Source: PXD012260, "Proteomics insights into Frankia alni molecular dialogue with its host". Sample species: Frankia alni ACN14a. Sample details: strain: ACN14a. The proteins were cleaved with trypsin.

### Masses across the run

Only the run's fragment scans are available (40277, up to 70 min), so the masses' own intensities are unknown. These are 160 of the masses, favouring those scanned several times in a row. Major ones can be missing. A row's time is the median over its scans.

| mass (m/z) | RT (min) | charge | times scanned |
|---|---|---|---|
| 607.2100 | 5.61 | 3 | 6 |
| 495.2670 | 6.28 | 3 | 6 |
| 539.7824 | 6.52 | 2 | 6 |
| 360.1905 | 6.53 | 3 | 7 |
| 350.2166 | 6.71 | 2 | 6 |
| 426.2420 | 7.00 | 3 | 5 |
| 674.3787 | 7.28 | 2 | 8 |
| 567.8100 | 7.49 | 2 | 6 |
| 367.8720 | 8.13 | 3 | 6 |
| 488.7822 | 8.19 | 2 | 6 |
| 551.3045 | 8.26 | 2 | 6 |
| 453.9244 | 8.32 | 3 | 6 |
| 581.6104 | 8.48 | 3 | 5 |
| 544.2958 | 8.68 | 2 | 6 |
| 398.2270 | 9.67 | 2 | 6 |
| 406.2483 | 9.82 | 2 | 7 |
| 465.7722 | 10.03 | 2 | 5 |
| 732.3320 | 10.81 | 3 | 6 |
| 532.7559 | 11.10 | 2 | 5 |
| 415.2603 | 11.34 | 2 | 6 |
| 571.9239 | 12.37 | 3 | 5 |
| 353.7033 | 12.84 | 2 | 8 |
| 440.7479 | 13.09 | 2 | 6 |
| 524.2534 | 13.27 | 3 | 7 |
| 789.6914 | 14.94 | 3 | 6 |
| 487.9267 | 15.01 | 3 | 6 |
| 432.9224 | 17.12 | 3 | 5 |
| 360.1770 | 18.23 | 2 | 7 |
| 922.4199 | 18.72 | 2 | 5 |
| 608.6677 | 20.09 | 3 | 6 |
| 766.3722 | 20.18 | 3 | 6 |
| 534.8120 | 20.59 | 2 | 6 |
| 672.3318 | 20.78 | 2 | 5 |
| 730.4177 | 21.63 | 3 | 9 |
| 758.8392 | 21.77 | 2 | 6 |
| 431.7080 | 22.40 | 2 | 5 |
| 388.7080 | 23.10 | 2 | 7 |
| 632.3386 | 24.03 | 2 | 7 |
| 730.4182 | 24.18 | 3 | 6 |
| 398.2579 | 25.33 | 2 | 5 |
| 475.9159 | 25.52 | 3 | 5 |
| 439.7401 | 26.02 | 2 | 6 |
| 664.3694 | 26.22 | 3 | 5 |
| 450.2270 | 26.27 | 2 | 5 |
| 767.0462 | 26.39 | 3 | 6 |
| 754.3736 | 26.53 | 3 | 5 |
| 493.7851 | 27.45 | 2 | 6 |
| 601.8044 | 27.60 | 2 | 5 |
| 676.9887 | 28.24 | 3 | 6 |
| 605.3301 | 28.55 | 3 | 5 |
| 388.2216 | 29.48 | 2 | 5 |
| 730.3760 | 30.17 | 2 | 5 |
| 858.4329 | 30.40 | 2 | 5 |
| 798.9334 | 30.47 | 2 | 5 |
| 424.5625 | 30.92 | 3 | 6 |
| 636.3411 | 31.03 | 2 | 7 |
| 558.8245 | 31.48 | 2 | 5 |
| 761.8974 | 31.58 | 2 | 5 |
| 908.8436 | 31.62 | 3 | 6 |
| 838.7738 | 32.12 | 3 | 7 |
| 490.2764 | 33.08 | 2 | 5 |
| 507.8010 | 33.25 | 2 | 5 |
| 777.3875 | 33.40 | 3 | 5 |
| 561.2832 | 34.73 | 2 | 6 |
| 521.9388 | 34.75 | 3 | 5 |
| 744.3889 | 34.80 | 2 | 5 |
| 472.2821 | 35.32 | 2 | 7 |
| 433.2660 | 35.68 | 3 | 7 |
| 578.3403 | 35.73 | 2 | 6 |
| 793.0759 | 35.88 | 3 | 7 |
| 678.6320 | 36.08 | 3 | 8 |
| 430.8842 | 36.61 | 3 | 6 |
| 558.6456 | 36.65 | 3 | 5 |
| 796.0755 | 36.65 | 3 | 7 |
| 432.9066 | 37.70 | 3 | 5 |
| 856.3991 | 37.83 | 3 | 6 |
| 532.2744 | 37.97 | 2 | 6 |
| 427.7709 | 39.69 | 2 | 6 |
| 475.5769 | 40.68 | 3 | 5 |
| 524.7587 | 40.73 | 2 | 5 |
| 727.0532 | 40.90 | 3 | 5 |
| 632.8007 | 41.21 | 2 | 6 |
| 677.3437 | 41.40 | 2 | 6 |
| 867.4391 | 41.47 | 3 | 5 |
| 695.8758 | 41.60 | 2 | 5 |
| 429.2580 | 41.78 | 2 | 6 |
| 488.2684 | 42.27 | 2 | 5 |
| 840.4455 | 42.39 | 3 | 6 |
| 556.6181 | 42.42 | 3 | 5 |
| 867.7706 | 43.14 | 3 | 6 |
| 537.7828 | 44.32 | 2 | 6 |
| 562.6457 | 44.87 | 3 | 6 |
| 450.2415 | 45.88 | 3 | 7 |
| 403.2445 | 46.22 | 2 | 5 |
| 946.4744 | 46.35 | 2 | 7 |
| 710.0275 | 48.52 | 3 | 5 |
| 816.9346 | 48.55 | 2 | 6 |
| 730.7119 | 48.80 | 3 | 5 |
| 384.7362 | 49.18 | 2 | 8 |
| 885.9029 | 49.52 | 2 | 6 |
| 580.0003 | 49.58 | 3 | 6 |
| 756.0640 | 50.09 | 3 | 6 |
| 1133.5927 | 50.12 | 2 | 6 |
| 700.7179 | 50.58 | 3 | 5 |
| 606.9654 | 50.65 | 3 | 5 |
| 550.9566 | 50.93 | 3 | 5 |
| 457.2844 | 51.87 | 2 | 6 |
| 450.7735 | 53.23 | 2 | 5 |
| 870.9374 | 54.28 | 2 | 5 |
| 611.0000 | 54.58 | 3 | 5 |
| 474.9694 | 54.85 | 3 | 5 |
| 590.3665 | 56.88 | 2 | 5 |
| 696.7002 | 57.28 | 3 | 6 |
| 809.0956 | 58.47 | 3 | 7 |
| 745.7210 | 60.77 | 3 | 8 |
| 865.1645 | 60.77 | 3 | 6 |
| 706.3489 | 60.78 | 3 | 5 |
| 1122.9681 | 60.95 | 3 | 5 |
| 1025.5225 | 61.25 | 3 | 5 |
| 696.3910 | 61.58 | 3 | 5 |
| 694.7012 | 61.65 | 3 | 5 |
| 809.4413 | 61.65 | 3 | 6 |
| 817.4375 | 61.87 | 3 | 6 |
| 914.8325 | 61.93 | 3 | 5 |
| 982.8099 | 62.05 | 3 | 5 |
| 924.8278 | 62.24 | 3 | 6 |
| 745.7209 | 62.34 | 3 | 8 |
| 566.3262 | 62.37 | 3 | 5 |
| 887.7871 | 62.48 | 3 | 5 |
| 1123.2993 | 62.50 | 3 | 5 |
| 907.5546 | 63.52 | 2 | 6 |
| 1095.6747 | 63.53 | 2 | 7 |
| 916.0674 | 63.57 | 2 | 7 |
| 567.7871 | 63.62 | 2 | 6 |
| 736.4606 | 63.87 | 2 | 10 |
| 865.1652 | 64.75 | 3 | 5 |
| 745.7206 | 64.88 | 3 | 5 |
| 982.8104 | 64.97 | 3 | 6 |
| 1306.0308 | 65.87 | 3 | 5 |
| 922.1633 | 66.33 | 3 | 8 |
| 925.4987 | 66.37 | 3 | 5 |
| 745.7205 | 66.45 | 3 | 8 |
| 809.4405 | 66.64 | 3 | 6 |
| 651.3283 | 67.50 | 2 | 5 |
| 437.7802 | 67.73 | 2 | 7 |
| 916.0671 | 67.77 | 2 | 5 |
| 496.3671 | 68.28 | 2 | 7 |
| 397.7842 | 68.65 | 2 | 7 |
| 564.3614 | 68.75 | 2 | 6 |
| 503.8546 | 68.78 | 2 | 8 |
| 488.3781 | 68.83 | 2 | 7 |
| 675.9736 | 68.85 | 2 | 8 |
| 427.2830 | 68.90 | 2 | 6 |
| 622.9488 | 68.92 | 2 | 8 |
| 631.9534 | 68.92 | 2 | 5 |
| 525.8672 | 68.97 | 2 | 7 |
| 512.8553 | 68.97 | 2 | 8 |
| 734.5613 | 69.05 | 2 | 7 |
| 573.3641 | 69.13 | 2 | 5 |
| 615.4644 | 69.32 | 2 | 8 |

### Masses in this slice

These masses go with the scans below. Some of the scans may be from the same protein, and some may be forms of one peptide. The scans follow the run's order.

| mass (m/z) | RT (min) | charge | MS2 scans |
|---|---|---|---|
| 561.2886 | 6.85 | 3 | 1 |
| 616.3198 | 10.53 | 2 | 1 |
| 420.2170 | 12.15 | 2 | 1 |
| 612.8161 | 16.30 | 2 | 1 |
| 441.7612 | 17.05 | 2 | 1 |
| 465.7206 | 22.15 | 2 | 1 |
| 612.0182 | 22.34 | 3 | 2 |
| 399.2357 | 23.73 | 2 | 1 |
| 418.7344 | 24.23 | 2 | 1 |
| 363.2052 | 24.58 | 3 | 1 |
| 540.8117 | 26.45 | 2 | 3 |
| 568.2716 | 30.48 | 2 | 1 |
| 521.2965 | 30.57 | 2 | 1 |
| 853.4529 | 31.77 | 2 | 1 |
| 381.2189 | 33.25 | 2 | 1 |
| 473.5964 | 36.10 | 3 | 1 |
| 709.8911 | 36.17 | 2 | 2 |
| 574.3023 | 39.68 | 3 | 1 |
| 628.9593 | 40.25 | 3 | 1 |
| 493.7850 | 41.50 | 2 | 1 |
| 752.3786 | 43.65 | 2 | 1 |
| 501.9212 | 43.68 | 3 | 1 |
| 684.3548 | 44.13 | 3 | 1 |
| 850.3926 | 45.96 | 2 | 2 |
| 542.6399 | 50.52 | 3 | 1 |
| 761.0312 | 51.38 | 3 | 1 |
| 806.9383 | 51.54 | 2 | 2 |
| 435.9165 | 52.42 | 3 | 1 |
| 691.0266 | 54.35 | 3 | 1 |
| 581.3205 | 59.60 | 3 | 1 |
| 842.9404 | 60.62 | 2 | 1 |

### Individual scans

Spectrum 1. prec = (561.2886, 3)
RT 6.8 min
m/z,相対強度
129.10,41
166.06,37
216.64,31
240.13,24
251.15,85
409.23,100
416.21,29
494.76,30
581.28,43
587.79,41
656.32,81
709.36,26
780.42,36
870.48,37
Proposed peptides:
#1 VGTLHADHAAKGDHPR, probability 99%
Source protein: Uncharacterized protein (FRAAL2939, Q0RLM1)
Fragment annotation: 129.10 a(2); 240.13 b(3)-H2O; 251.15 int(LH); 409.23 y(3); 416.21 b(8) 2+; 494.76 y(9) 2+; 581.28 y(5); 587.79 y(11) 2+; 656.32 y(12) 2+; 709.36 y(6); 780.42 y(7)

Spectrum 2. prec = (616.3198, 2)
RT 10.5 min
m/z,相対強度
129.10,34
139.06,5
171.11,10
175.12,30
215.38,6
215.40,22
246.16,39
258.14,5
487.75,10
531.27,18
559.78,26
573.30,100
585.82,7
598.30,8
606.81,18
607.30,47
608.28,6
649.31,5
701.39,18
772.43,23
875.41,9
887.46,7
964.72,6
Proposed peptides:
#1 LGSSDAKPTEAR, probability 99%
Source protein: Uncharacterized protein (FRAAL2646, Q0RMF9)
Fragment annotation: 171.11 b(2); 175.12 y(1); 246.16 y(2); 258.14 b(3); 487.75 y(9) 2+; 531.27 y(10) 2+; 559.78 y(11) 2+; 573.30 y(5); 701.39 y(6); 772.43 y(7); 887.46 y(8)

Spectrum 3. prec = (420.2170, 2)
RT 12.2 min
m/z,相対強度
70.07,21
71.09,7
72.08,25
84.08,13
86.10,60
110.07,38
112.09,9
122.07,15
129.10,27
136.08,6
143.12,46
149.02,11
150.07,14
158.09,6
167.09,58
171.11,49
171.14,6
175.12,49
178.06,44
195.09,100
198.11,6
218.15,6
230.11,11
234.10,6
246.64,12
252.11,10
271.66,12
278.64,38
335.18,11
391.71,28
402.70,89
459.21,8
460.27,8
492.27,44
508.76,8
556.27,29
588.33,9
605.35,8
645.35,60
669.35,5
Proposed peptides:
#1 GHGQWVR, probability 99%
Source protein: Deazaflavin-dependent nitroreductase (FRAAL5133, Q0RFH0)
Fragment annotation: 72.08 imm V; 110.07 imm H; 112.09 imm R-NH3; 158.09 y(1)-NH3; 167.09 a(2); 175.12 y(1); 195.09 b(2); 234.10 b(3)-H2O; 252.11 b(3); 391.71 y(6) 2+; 460.27 y(3); 588.33 y(4); 645.35 y(5)

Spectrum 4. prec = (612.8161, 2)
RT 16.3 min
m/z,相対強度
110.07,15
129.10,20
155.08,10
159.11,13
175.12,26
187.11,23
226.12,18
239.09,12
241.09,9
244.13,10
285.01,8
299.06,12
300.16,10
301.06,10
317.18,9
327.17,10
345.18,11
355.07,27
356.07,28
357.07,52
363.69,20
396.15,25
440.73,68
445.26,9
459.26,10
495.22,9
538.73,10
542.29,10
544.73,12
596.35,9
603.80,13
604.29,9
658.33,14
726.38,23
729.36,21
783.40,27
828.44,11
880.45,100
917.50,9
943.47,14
Proposed peptides:
#1 VSGTPGPSGPSGPK, probability 90%
Source protein: Uncharacterized protein (FRAAL5727, Q0RDV7)
Fragment annotation: 129.10 y(1)-H2O; 155.08 int(PG); 159.11 a(2); 187.11 b(2); 226.12 b(3)-H2O; 244.13 b(3); 317.18 a(4); 327.17 b(4)-H2O; 345.18 b(4); 363.69 y(8) 2+; 440.73 y(10) 2+; 542.29 y(6); 726.38 y(8); 783.40 y(9); 880.45 y(10)

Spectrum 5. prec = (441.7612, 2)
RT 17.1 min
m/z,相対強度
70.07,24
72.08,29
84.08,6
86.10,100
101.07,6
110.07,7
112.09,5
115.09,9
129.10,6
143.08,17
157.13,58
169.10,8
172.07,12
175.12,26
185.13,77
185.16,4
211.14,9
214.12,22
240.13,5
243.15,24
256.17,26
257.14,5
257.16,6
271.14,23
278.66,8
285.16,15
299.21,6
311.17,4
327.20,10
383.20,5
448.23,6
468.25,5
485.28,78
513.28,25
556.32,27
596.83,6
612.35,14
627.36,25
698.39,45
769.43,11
Proposed peptides:
#1 IAAAAPAAAR, probability 99%
Source protein: Glutamate-1-semialdehyde 2,1-aminomutase (hemL, Q0RS03)
Fragment annotation: 70.07 imm P; 86.10 imm L/I; 112.09 imm R-NH3; 115.09 int(AA-CO); 143.08 int(AA); 157.13 a(2); 169.10 int(AP); 175.12 y(1); 185.13 b(2); 214.12 int(AAA); 240.13 int(AAP); 243.15 y(5) 2+; 256.17 b(3); 278.66 y(6) 2+; 285.16 int(AAAA); 299.21 a(4); 311.17 int(AAAP); 327.20 b(4); 485.28 y(5); 556.32 y(6); 627.36 y(7); 698.39 y(8); 769.43 y(9)

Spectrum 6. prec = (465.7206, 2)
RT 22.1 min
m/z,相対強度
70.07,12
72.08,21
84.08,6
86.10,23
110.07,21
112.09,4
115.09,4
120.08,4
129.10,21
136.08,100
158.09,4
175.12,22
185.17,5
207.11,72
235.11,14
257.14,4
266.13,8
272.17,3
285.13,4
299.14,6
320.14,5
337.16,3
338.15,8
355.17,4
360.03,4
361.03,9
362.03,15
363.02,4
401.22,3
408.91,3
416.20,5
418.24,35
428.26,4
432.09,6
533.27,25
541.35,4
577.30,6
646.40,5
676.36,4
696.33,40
Proposed peptides:
#1 AYYDGSVR, probability 99%
Source protein: Uncharacterized protein (FRAAL0247, Q0RU20)
Fragment annotation: 72.08 imm V; 112.09 imm R-NH3; 136.08 imm Y; 158.09 y(1)-NH3; 175.12 y(1); 207.11 a(2); 235.11 b(2); 401.22 y(4)-NH3; 418.24 y(4); 533.27 y(5); 696.33 y(6)

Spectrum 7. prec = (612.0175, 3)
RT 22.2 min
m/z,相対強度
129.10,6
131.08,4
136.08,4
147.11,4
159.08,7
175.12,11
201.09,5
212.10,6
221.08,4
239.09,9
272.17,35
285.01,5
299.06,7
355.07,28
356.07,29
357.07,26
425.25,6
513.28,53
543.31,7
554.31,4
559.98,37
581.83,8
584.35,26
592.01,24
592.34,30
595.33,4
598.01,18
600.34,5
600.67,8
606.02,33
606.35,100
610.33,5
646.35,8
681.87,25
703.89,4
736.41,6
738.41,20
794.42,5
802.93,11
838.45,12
Proposed peptides: not identified

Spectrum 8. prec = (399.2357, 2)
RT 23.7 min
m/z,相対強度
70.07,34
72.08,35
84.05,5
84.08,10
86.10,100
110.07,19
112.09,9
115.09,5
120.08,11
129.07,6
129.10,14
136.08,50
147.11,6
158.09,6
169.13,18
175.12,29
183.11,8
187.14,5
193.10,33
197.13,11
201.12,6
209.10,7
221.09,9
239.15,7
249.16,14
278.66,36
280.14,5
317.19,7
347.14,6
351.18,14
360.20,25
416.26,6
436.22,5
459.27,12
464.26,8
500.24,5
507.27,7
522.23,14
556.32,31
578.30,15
Proposed peptides:
#1 AGLPVGGAR, probability 99%
Source protein: Uncharacterized protein (FRAAL2646, Q0RMF9)
Fragment annotation: 70.07 imm P; 72.08 imm V; 86.10 imm L/I; 112.09 imm R-NH3; 129.07 b(2); 158.09 y(1)-NH3; 169.13 int(PV-CO); 175.12 y(1); 197.13 int(PV); 278.66 y(6) 2+; 360.20 y(4); 459.27 y(5); 556.32 y(6)

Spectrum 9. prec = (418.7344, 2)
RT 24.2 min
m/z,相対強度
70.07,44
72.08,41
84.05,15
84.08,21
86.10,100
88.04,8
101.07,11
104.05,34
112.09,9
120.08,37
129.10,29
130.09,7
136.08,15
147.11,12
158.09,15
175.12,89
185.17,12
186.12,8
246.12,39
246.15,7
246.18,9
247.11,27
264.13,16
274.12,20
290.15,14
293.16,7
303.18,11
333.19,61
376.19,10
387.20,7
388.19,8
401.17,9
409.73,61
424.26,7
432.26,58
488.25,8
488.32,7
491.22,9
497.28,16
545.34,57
Proposed peptides:
#1 QYLVSAR, probability 99%
Source protein: Deazaflavin-dependent nitroreductase (FRAAL5133, Q0RFH0)
Fragment annotation: 72.08 imm V; 84.05 imm Q-NH3; 86.10 imm L/I; 101.07 a(1); 112.09 imm R-NH3; 136.08 imm Y; 158.09 y(1)-NH3; 175.12 y(1); 246.15 y(2); 264.13 a(2); 274.12 b(2)-H2O; 333.19 y(3); 387.20 b(3)-H2O; 388.19 b(3)-NH3; 409.73 precursor-H2O 2+; 432.26 y(4); 545.34 y(5)

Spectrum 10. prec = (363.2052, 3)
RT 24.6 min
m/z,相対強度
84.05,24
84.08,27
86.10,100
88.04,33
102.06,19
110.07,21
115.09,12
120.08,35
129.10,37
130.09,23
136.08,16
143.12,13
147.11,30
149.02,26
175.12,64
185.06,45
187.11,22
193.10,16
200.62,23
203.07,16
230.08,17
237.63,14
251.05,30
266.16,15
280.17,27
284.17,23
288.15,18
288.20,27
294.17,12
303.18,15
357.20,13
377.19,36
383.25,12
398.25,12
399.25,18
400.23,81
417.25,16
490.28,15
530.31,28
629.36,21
Proposed peptides:
#1 GYRLPTPQR, probability 99%
Source protein: Putative glutamate--cysteine ligase 2-1 (FRAAL1203, Q0RRF4)
Fragment annotation: 84.05 imm Q-NH3; 86.10 imm L/I; 136.08 imm Y; 175.12 y(1); 193.10 a(2); 200.62 y(3) 2+; 294.17 b(5) 2+; 303.18 y(2); 357.20 precursor-H2O 3+; 377.19 b(3); 400.23 y(3); 490.28 b(4); 530.31 int(YRLP)

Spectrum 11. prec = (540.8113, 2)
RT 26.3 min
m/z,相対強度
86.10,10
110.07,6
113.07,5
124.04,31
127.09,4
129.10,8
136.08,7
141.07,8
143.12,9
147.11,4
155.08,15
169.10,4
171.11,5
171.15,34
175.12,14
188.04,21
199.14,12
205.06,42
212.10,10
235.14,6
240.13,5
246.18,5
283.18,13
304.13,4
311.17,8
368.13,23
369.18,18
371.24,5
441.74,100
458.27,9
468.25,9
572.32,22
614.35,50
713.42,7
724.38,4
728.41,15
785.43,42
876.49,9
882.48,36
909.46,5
Proposed peptides:
#1 VVPGGVNSPVR, probability 99%
Source protein: Glutamate-1-semialdehyde 2,1-aminomutase (hemL, Q0RS03)
Fragment annotation: 127.09 int(PG-CO); 155.08 int(PG); 171.15 a(2); 175.12 y(1); 199.14 b(2); 212.10 int(PGG); 311.17 int(VPGG); 371.24 y(3); 441.74 y(9) 2+; 458.27 y(4); 572.32 y(5); 728.41 y(7); 785.43 y(8); 882.48 y(9)

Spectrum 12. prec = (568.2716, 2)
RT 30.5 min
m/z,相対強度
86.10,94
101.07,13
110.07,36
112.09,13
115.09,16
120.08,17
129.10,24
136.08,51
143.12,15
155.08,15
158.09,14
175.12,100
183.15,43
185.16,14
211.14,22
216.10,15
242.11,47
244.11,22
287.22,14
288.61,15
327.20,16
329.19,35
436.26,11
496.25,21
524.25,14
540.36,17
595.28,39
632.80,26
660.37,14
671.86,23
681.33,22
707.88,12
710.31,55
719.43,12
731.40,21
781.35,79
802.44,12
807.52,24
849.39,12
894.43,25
Proposed peptides:
#1 SGPLADAYADR, probability 99%
Source protein: Uncharacterized protein (FRAAL2939, Q0RLM1)
Fragment annotation: 86.10 imm L/I; 112.09 imm R-NH3; 136.08 imm Y; 155.08 int(GP); 158.09 y(1)-NH3; 175.12 y(1); 183.15 int(PL-CO); 211.14 int(PL); 242.11 b(3); 496.25 y(9) 2+; 524.25 y(4); 595.28 y(5); 710.31 y(6); 781.35 y(7); 894.43 y(8)

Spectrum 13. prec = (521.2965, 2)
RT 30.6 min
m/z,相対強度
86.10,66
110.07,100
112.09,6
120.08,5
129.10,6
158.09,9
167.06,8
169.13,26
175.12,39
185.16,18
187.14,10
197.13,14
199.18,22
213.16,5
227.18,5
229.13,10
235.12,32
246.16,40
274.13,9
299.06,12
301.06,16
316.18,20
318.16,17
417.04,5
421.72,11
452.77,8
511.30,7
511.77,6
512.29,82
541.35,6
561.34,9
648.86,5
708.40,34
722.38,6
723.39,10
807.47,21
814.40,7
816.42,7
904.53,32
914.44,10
Proposed peptides:
#1 HPVFTLTAR, probability 99%
Source protein: Deazaflavin-dependent nitroreductase (FRAAL5133, Q0RFH0)
Fragment annotation: 86.10 imm L/I; 110.07 imm H; 112.09 imm R-NH3; 120.08 imm F; 158.09 y(1)-NH3; 169.13 int(PV-CO); 175.12 y(1); 197.13 int(PV); 229.13 y(2)-NH3; 235.12 b(2); 246.16 y(2); 316.18 b(3)-H2O; 452.77 y(8) 2+; 512.29 precursor-H2O 2+; 561.34 y(5); 708.40 y(6); 807.47 y(7); 904.53 y(8)

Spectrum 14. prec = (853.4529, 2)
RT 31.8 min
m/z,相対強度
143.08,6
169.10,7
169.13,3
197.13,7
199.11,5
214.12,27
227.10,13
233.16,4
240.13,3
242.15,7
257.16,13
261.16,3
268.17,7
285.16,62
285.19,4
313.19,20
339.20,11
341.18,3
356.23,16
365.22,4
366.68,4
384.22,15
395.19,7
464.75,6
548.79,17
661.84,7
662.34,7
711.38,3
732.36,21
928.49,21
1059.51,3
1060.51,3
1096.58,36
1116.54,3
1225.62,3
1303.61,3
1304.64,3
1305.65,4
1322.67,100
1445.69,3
Proposed peptides:
#1 AAAAVPEPAPVPATSGGRS, probability 90%
Source protein: Glutamate-1-semialdehyde 2,1-aminomutase (hemL, Q0RS03)
Fragment annotation: 143.08 b(2); 169.10 int(PA); 169.13 int(VP-CO); 197.13 int(VP); 199.11 int(PE-CO); 214.12 b(3); 227.10 int(PE); 242.15 int(AAV); 257.16 a(4); 268.17 int(AVP); 285.16 b(4); 313.19 int(AAAV); 339.20 int(AAVP); 356.23 a(5); 365.22 int(PAPV); 384.22 b(5); 395.19 int(PEPA); 464.75 y(10) 2+; 548.79 y(12) 2+; 661.84 y(14) 2+; 662.34 y(14) 2+ M+1; 711.38 y(15) 2+; 732.36 y(8); 928.49 y(10); 1096.58 y(12); 1225.62 y(13); 1305.65 y(14)-NH3; 1322.67 y(14)

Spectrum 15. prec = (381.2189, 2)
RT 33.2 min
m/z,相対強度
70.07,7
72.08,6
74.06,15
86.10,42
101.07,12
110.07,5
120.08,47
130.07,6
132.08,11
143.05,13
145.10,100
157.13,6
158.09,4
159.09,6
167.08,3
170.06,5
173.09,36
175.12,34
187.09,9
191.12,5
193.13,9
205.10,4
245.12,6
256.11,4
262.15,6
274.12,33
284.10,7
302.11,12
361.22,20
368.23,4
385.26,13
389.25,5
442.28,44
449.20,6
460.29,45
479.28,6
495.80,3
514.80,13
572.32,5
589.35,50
Proposed peptides:
#1 TAFGPLR, probability 99%
Source protein: Epoxide hydrolase (FRAAL0502, Q0RTC4)
Fragment annotation: 70.07 imm P; 74.06 a(1); 86.10 imm L/I; 120.08 imm F; 145.10 a(2); 158.09 y(1)-NH3; 173.09 b(2); 175.12 y(1); 205.10 int(FG); 368.23 y(3)-NH3; 385.26 y(3); 442.28 y(4); 572.32 y(5)-NH3; 589.35 y(5)

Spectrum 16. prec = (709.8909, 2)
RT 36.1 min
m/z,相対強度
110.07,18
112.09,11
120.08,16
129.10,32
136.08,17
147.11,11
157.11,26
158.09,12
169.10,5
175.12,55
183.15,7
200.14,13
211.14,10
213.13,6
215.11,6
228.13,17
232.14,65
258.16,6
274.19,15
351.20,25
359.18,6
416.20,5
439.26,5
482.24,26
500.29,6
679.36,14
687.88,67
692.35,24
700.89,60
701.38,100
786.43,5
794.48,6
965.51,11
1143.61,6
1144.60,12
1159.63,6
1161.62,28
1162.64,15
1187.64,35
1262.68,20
Proposed peptides:
#1 RTPVNLLTYEGR, probability 99%
Source protein: Deazaflavin-dependent nitroreductase (FRAAL5133, Q0RFH0)
Fragment annotation: 112.09 imm R-NH3; 136.08 imm Y; 157.11 y(1)-H2O; 158.09 y(1)-NH3; 175.12 y(1); 200.14 int(NL-CO); 215.11 y(2)-NH3; 228.13 int(NL); 232.14 y(2); 258.16 b(2); 439.26 b(8)-H2O 2+; 700.89 precursor-H2O 2+; 701.38 precursor-NH3 2+; 794.48 b(7); 965.51 y(8); 1143.61 y(10)-H2O; 1144.60 y(10)-NH3; 1161.62 y(10); 1187.64 b(10); 1262.68 y(11)

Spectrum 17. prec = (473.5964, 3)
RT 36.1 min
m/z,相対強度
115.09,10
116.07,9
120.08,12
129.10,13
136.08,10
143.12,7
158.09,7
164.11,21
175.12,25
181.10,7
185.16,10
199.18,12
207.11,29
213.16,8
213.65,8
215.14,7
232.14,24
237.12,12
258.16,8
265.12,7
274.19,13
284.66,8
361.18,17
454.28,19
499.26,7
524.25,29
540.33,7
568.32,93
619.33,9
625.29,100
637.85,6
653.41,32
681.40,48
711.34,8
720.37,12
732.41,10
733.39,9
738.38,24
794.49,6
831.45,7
The same neutral mass as scan 16, at another charge and at about the same time. The peaks in common include that scan's b(2), b(7), y(1) and y(2).
Proposed peptides:
#1 RTPVNLLTYEGR, probability 99%
Source protein: Deazaflavin-dependent nitroreductase (FRAAL5133, Q0RFH0)
Fragment annotation: 136.08 imm Y; 158.09 y(1)-NH3; 175.12 y(1); 181.10 y(3) 2+; 215.14 int(LT); 232.14 y(2); 237.12 int(TY-CO); 258.16 b(2); 265.12 int(TY); 284.66 b(5) 2+; 361.18 y(3); 454.28 b(4); 524.25 y(4); 540.33 a(5); 568.32 b(5); 625.29 y(5); 653.41 a(6); 681.40 b(6); 720.37 y(6)-H2O; 738.38 y(6); 794.49 b(7)

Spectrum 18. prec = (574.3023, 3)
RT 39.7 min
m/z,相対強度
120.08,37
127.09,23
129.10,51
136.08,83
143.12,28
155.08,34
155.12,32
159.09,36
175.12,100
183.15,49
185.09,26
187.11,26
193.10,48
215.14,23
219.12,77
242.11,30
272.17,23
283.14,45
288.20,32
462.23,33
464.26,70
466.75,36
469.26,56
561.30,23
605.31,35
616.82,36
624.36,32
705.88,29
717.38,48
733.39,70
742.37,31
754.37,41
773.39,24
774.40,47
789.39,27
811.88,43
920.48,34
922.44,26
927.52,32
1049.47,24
Proposed peptides:
#1 YFAGKGELLHAVMER, probability 90%
Source protein: TetR transcriptional regulator (FRAAL3558, Q0RJV9)
Fragment annotation: 120.08 imm F; 136.08 imm Y; 175.12 y(1); 283.14 a(2); 605.31 y(5); 705.88 y(13) 2+; 742.37 y(6)

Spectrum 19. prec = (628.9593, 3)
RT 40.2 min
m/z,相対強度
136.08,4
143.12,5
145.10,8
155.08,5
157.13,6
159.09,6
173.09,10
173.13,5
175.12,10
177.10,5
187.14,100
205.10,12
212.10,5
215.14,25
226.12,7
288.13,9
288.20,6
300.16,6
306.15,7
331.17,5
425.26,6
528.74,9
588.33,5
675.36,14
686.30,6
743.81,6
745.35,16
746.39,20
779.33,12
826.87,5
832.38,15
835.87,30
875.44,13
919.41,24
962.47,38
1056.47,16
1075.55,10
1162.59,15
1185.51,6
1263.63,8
Proposed peptides:
#1 TILADWEHSSPQERTD, probability 99%
Source protein: Epoxide hydrolase (FRAAL0502, Q0RTC4)
Fragment annotation: 159.09 imm W; 187.14 a(2); 215.14 b(2); 226.12 int(PQ); 300.16 int(LAD); 528.74 y(9) 2+; 686.30 y(11) 2+; 743.81 y(12) 2+; 745.35 y(6); 779.33 y(13) 2+; 826.87 y(14)-H2O 2+; 832.38 y(7); 835.87 y(14) 2+; 919.41 y(8); 1056.47 y(9); 1185.51 y(10)
Further peaks fit a co-eluting peptide: FGTAATATSLSEASYHLR (3+, m/z 628.31): 175.12 y(1); 205.10 b(2); 288.20 y(2); 306.15 b(3); 425.26 y(3); 588.33 y(4); 675.36 y(5); 746.39 y(6); 875.44 y(7); 962.47 y(8); 1075.55 y(9); 1162.59 y(10); 1263.63 y(11)

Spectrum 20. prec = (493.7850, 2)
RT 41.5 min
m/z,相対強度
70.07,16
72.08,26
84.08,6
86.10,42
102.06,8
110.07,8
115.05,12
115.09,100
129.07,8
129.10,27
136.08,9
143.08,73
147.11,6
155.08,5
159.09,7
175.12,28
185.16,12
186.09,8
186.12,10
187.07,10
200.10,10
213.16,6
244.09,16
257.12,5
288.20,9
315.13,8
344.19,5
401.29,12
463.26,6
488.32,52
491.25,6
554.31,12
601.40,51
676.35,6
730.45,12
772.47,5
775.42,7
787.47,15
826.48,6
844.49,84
Proposed peptides:
#1 AAGGELSLLR, probability 99%
Source protein: Deazaflavin-dependent nitroreductase (FRAAL5133, Q0RFH0)
Fragment annotation: 86.10 imm L/I; 102.06 imm E; 115.05 int(GG); 115.09 a(2); 129.07 int(AG); 143.08 b(2); 175.12 y(1); 186.09 int(AGG); 187.07 int(GE); 200.10 b(3); 244.09 int(GGE); 257.12 b(4); 288.20 y(2); 315.13 int(AGGE); 401.29 y(3); 488.32 y(4); 601.40 y(5); 730.45 y(6); 787.47 y(7); 826.48 y(8)-H2O; 844.49 y(8)

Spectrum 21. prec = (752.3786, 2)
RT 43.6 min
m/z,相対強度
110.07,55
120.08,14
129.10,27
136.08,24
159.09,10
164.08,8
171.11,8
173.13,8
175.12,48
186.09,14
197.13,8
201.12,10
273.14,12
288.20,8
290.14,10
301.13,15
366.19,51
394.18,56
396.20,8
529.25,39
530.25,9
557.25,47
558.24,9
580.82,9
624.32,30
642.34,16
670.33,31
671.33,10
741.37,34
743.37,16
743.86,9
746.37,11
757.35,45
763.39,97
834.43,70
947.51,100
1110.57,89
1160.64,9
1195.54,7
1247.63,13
Proposed peptides:
#1 AGGAHYLAPGWFTR, probability 99%
Source protein: Deazaflavin-dependent nitroreductase (FRAAL5133, Q0RFH0)
Fragment annotation: 110.07 imm H; 120.08 imm F; 136.08 imm Y; 159.09 imm W; 175.12 y(1); 186.09 b(3); 273.14 int(HY-CO); 301.13 int(HY); 366.19 a(5); 394.18 b(5); 529.25 a(6); 557.25 b(6); 624.32 y(10) 2+; 642.34 a(7); 670.33 b(7); 741.37 b(8); 743.37 precursor-H2O 2+; 743.86 precursor-NH3 2+; 746.37 y(6)-NH3; 763.39 y(6); 834.43 y(7); 947.51 y(8); 1110.57 y(9); 1247.63 y(10)

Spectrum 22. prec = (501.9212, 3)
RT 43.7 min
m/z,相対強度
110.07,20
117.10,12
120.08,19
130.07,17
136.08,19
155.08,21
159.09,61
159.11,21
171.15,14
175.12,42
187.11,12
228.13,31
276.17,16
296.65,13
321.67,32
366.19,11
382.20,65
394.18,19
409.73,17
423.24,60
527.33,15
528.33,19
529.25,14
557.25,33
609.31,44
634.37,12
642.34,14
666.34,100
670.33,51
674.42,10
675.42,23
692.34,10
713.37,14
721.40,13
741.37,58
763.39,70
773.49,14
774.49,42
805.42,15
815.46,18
The same neutral mass as scan 21, at another charge and at about the same time. Recurring here: scan 21's b(5), b(6), b(7), b(8), y(1) and y(6).
Proposed peptides:
#1 AGGAHYLAPGWFTR, probability 99%
Source protein: Deazaflavin-dependent nitroreductase (FRAAL5133, Q0RFH0)
Fragment annotation: 110.07 imm H; 120.08 imm F; 136.08 imm Y; 155.08 int(PG); 159.09 imm W; 175.12 y(1); 276.17 y(2); 296.65 y(4)-NH3 2+; 366.19 a(5); 382.20 y(6) 2+; 394.18 b(5); 423.24 y(3); 529.25 a(6); 557.25 b(6); 609.31 y(4); 642.34 a(7); 666.34 y(5); 670.33 b(7); 713.37 a(8); 741.37 b(8); 763.39 y(6)

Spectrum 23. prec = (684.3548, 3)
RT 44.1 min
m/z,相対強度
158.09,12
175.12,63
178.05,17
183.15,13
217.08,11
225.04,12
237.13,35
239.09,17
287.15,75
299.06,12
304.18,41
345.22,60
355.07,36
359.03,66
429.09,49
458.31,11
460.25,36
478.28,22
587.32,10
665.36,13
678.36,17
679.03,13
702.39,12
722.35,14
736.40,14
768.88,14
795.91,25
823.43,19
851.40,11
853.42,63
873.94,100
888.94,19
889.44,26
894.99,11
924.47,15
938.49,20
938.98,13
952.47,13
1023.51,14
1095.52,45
Proposed peptides:
#1 FRPLTSPRPFEFDDAVR as its M+1 isotope, probability 99%
Source protein: Uncharacterized protein (FRAAL0247, Q0RU20)
Fragment annotation: 158.09 y(1)-NH3; 175.12 y(1); 287.15 b(2)-NH3; 304.18 b(2); 345.22 y(3); 460.25 y(4); 478.28 b(8) 2+; 702.39 b(6); 722.35 y(6); 768.88 y(13) 2+; 795.91 b(13) 2+; 851.40 y(7); 853.42 b(14) 2+; 873.94 y(15) 2+; 888.94 b(15) 2+; 889.44 b(15) 2+ M+1; 1095.52 y(9)

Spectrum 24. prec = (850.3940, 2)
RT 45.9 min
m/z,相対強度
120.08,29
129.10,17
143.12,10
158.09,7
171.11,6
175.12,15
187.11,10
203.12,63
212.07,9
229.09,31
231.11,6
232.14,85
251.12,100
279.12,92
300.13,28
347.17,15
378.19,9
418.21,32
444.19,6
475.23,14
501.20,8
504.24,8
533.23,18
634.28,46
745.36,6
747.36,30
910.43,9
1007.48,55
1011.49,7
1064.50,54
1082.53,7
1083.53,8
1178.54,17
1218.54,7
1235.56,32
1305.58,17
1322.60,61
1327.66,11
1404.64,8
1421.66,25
Proposed peptides:
#1 FMVSGNGPYLTDADGR, probability 99%
Source protein: Glutamate-1-semialdehyde 2,1-aminomutase (hemL, Q0RS03)
Fragment annotation: 120.08 imm F; 158.09 y(1)-NH3; 175.12 y(1); 187.11 int(VS); 229.09 int(GNG); 231.11 int(MV); 232.14 y(2); 251.12 a(2); 279.12 b(2); 347.17 y(3); 378.19 b(3); 418.21 y(4); 533.23 y(5); 634.28 y(6); 747.36 y(7); 910.43 y(8); 1007.48 y(9); 1064.50 y(10); 1178.54 y(11); 1218.54 y(12)-NH3; 1235.56 y(12); 1305.58 y(13)-NH3; 1322.60 y(13); 1404.64 y(14)-NH3; 1421.66 y(14)

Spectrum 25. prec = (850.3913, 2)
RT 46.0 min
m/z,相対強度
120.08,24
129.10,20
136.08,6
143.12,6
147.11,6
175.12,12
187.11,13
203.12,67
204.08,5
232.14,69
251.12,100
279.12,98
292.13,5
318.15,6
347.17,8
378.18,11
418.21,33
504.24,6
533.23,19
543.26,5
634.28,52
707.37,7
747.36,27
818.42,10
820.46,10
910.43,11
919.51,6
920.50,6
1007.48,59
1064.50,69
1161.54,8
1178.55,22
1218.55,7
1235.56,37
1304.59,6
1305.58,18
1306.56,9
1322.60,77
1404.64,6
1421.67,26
The same precursor as scan 24 and at about the same time. Recurring here: that scan's y(7), y(8), y(9), y(10), y(11), y(12), y(13) and y(14).
Proposed peptides:
#1 FMVSGNGPYLTDADGR, probability 99%
Source protein: Glutamate-1-semialdehyde 2,1-aminomutase (hemL, Q0RS03)
Fragment annotation: 120.08 imm F; 136.08 imm Y; 175.12 y(1); 187.11 int(VS); 232.14 y(2); 251.12 a(2); 279.12 b(2); 318.15 int(MVS); 347.17 y(3); 378.18 b(3); 418.21 y(4); 504.24 y(9) 2+; 533.23 y(5); 634.28 y(6); 747.36 y(7); 910.43 y(8); 1007.48 y(9); 1064.50 y(10); 1178.55 y(11); 1218.55 y(12)-NH3; 1235.56 y(12); 1304.59 y(13)-H2O; 1305.58 y(13)-NH3; 1322.60 y(13); 1404.64 y(14)-NH3; 1421.67 y(14)

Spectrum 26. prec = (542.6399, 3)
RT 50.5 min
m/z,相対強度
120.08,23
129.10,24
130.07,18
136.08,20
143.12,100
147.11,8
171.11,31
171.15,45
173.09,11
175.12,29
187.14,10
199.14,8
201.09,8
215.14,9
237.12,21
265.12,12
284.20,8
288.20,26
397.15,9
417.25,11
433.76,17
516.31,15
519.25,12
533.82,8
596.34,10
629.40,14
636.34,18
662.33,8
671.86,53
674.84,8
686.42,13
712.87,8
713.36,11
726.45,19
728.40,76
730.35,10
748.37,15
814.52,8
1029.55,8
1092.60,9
Proposed peptides:
#1 GLLAMREEPLVELR, probability 99%
Source protein: Uncharacterized protein (FRAAL2646, Q0RMF9)
Fragment annotation: 143.12 a(2); 171.11 b(2); 175.12 y(1); 284.20 b(3); 288.20 y(2); 417.25 y(3); 516.31 y(4); 629.40 y(5); 636.34 y(10) 2+; 671.86 y(11) 2+; 726.45 y(6); 728.40 y(12) 2+

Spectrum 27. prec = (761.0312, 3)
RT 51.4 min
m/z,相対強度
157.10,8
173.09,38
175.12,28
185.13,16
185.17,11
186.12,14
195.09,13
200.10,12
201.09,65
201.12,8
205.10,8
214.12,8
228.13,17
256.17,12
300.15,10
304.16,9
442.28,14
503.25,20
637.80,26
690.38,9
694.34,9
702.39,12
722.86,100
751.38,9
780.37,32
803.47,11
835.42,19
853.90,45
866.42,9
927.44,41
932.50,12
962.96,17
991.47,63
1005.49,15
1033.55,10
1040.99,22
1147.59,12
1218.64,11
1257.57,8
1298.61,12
Proposed peptides:
#1 AEVGAFFDGIGPDSTDEEIRR, probability 99%
Source protein: Deazaflavin-dependent nitroreductase (FRAAL5133, Q0RFH0)
Fragment annotation: 157.10 int(VG); 173.09 a(2); 175.12 y(1); 201.09 b(2); 228.13 int(VGA); 300.15 b(3); 503.25 y(8) 2+; 637.80 y(11) 2+; 694.34 y(12) 2+; 702.39 y(5); 722.86 y(13) 2+; 780.37 y(14) 2+; 853.90 y(15) 2+; 927.44 y(16) 2+; 962.96 y(17) 2+; 991.47 y(18) 2+; 1005.49 y(8); 1040.99 y(19) 2+; 1257.57 y(11)-NH3
Further peaks fit a co-eluting peptide: LAAALEEDAVGFEVDGHDPVAR (3+, m/z 761.04): 185.13 b(2); 256.17 b(3); 442.28 y(4); 751.38 y(7); 866.42 y(8); 1298.61 y(12)

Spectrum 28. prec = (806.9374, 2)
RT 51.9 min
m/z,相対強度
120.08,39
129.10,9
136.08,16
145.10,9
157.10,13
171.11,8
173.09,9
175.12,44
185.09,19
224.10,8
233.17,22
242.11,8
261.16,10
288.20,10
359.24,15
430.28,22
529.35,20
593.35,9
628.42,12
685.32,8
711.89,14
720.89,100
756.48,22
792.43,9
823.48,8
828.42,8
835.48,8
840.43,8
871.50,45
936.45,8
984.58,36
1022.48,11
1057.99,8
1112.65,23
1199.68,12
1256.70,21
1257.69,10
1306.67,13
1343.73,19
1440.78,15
Proposed peptides:
#1 ATPSGSQLDQVVAAIR, probability 99%
Source protein: Uncharacterized protein (FRAAL2646, Q0RMF9)
Fragment annotation: 145.10 a(2); 157.10 int(PS-CO); 171.11 int(VA); 173.09 b(2); 175.12 y(1); 185.09 int(PS); 224.10 int(PSG-H2O); 242.11 int(PSG); 288.20 y(2); 359.24 y(3); 430.28 y(4); 529.35 y(5); 628.42 y(6); 711.89 y(14)-H2O 2+; 720.89 y(14) 2+; 756.48 y(7); 871.50 y(8); 984.58 y(9); 1112.65 y(10); 1199.68 y(11); 1256.70 y(12); 1343.73 y(13); 1440.78 y(14)

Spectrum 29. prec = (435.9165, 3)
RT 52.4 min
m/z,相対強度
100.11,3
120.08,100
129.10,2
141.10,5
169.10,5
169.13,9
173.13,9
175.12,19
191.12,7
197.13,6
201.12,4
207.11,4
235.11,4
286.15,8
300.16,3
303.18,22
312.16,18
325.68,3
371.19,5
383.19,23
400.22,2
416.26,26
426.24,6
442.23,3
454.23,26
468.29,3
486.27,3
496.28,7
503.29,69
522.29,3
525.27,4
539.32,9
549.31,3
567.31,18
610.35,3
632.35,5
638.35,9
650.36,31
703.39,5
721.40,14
Proposed peptides: no peptide assigned

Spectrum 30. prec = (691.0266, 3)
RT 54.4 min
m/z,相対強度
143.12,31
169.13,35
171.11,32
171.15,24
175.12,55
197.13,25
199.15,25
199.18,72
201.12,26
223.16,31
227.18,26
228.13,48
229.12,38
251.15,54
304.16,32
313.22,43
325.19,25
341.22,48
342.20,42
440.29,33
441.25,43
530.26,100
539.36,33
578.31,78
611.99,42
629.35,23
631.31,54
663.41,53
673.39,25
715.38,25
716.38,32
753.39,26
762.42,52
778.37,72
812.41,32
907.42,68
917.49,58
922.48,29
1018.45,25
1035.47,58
Proposed peptides:
#1 VAGIVVVDSPVQEFTPEER, probability 99%
Source protein: Epoxide hydrolase (FRAAL0502, Q0RTC4)
Fragment annotation: 143.12 a(2); 169.13 int(PV-CO); 171.11 b(2); 171.15 int(VV-CO); 175.12 y(1); 197.13 int(PV); 199.15 int(VV); 228.13 b(3); 304.16 y(2); 313.22 a(4); 325.19 int(PVQ); 341.22 b(4); 440.29 b(5); 530.26 y(4); 539.36 b(6); 631.31 y(5); 778.37 y(6); 907.42 y(7); 922.48 y(16) 2+; 1018.45 y(8)-NH3; 1035.47 y(8)

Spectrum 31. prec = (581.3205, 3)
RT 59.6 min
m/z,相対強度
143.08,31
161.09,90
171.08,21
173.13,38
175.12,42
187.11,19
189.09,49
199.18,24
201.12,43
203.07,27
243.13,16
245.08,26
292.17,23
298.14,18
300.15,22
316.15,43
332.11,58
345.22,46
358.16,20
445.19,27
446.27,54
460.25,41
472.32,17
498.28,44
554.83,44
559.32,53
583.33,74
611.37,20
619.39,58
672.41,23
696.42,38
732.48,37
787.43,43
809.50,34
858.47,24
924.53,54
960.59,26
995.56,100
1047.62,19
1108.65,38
Proposed peptides:
#1 SLLQTAAAGAADLVDGLR, probability 90%
Source protein: Uncharacterized protein (FRAAL5727, Q0RDV7)
Fragment annotation: 173.13 a(2); 175.12 y(1); 201.12 b(2); 300.15 int(ADL); 345.22 y(3); 460.25 y(4); 559.32 y(5); 672.41 y(6); 787.43 y(7); 858.47 y(8)
Further peaks fit a co-eluting peptide: LSDLLFILAR (2+, m/z 580.86): 316.15 b(3); 472.32 y(4); 619.39 y(5); 732.48 y(6); 960.59 y(8); 1047.62 y(9)

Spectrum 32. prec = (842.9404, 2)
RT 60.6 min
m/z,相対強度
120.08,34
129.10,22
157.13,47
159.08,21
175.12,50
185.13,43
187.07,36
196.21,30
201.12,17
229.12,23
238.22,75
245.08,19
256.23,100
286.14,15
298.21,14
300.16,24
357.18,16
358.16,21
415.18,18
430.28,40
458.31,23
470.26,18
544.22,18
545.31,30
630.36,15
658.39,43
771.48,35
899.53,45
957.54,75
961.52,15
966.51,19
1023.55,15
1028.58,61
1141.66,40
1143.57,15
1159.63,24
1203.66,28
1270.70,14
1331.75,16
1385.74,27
Proposed peptides:
#1 DALDELEQILDAALR, probability 99%
Source protein: TetR transcriptional regulator (FRAAL3558, Q0RJV9)
Fragment annotation: 157.13 int(AL-CO); 159.08 a(2); 175.12 y(1); 185.13 int(AL); 187.07 b(2); 201.12 int(LD-CO); 229.12 int(LD); 245.08 int(DE); 300.16 b(3); 358.16 int(LDE); 415.18 b(4); 430.28 y(4); 470.26 int(QILD); 544.22 b(5); 545.31 y(5); 658.39 y(6); 771.48 y(7); 899.53 y(8); 1028.58 y(9); 1141.66 y(10); 1270.70 y(11); 1385.74 y(12)

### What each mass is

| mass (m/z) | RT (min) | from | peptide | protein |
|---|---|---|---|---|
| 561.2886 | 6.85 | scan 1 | VGTLHADHAAKGDHPR | Uncharacterized protein (Q0RLM1) |
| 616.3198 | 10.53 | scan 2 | LGSSDAKPTEAR | Uncharacterized protein (Q0RMF9) |
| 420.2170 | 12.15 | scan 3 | GHGQWVR | Deazaflavin-dependent nitroreductase (Q0RFH0) |
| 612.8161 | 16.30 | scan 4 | VSGTPGPSGPSGPK | Uncharacterized protein (Q0RDV7) |
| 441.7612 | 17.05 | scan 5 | IAAAAPAAAR | hemL |
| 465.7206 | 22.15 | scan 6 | AYYDGSVR | Uncharacterized protein (Q0RU20) |
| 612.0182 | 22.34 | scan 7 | unknown | - |
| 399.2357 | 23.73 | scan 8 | AGLPVGGAR | Uncharacterized protein (Q0RMF9) |
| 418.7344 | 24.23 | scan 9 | QYLVSAR | Deazaflavin-dependent nitroreductase (Q0RFH0) |
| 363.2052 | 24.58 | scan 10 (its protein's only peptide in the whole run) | GYRLPTPQR | FRAAL1203 (rests on one peptide) |
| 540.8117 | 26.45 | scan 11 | VVPGGVNSPVR | hemL |
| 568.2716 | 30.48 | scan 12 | SGPLADAYADR | Uncharacterized protein (Q0RLM1) |
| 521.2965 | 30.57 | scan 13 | HPVFTLTAR | Deazaflavin-dependent nitroreductase (Q0RFH0) |
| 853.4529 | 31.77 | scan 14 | AAAAVPEPAPVPATSGGRS | hemL |
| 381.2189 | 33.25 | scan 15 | TAFGPLR | Epoxide hydrolase (Q0RTC4) |
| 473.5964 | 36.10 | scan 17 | RTPVNLLTYEGR | Deazaflavin-dependent nitroreductase (Q0RFH0) |
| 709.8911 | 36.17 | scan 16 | RTPVNLLTYEGR | Deazaflavin-dependent nitroreductase (Q0RFH0) |
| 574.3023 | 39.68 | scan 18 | YFAGKGELLHAVMER | TetR transcriptional regulator (Q0RJV9) |
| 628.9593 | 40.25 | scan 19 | TILADWEHSSPQERTD | Epoxide hydrolase (Q0RTC4) |
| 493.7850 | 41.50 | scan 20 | AAGGELSLLR | Deazaflavin-dependent nitroreductase (Q0RFH0) |
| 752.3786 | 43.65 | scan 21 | AGGAHYLAPGWFTR | Deazaflavin-dependent nitroreductase (Q0RFH0) |
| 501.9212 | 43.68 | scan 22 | AGGAHYLAPGWFTR | Deazaflavin-dependent nitroreductase (Q0RFH0) |
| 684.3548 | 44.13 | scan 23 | FRPLTSPRPFEFDDAVR as its M+1 isotope | Uncharacterized protein (Q0RU20) |
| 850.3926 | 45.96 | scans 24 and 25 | FMVSGNGPYLTDADGR | hemL |
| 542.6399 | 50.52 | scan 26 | GLLAMREEPLVELR | Uncharacterized protein (Q0RMF9) |
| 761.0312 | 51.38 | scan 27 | AEVGAFFDGIGPDSTDEEIRR | Deazaflavin-dependent nitroreductase (Q0RFH0) |
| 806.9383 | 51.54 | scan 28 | ATPSGSQLDQVVAAIR | Uncharacterized protein (Q0RMF9) |
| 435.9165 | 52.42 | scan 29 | unknown | - |
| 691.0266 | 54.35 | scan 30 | VAGIVVVDSPVQEFTPEER | Epoxide hydrolase (Q0RTC4) |
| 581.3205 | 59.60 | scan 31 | SLLQTAAAGAADLVDGLR | Uncharacterized protein (Q0RDV7) |
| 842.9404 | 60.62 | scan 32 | DALDELEQILDAALR | TetR transcriptional regulator (Q0RJV9) |

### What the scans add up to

- Scans 1 and 12: 2 peptides of Uncharacterized protein (FRAAL2939, Q0RLM1). These scans cover residues 16-26 and 32-47 of its 340 residues.
- Scans 2, 8, 26 and 28: 4 peptides of Uncharacterized protein (FRAAL2646, Q0RMF9). These scans cover residues 45-56, 116-124, 352-365 and 395-410 of its 550 residues.
- Scans 3, 9, 13, 16, 17, 20, 21, 22 and 27: 7 peptides of Deazaflavin-dependent nitroreductase (FRAAL5133, Q0RFH0). These scans cover residues 12-25, 60-85, 89-98, 128-148 and 153-161 of its 161 residues.
- Scans 4 and 31: 2 peptides of Uncharacterized protein (FRAAL5727, Q0RDV7). These scans cover residues 19-32 and 195-212 of its 299 residues.
- Scans 5, 11, 14, 24 and 25: 4 peptides of Glutamate-1-semialdehyde 2,1-aminomutase (hemL, Q0RS03). These scans cover residues 22-32, 43-58 and 426-454 of its 454 residues.
- Scans 6 and 23: 2 peptides of Uncharacterized protein (FRAAL0247, Q0RU20). These scans cover residues 162-169 and 185-201 of its 409 residues.
- Scans 15, 19 and 30: 3 peptides of Epoxide hydrolase (FRAAL0502, Q0RTC4). These scans cover residues 130-148, 154-160 and 279-294 of its 294 residues.
- Scans 18 and 32: 2 peptides of TetR transcriptional regulator (FRAAL3558, Q0RJV9). These scans cover residues 46-60 and 89-103 of its 230 residues.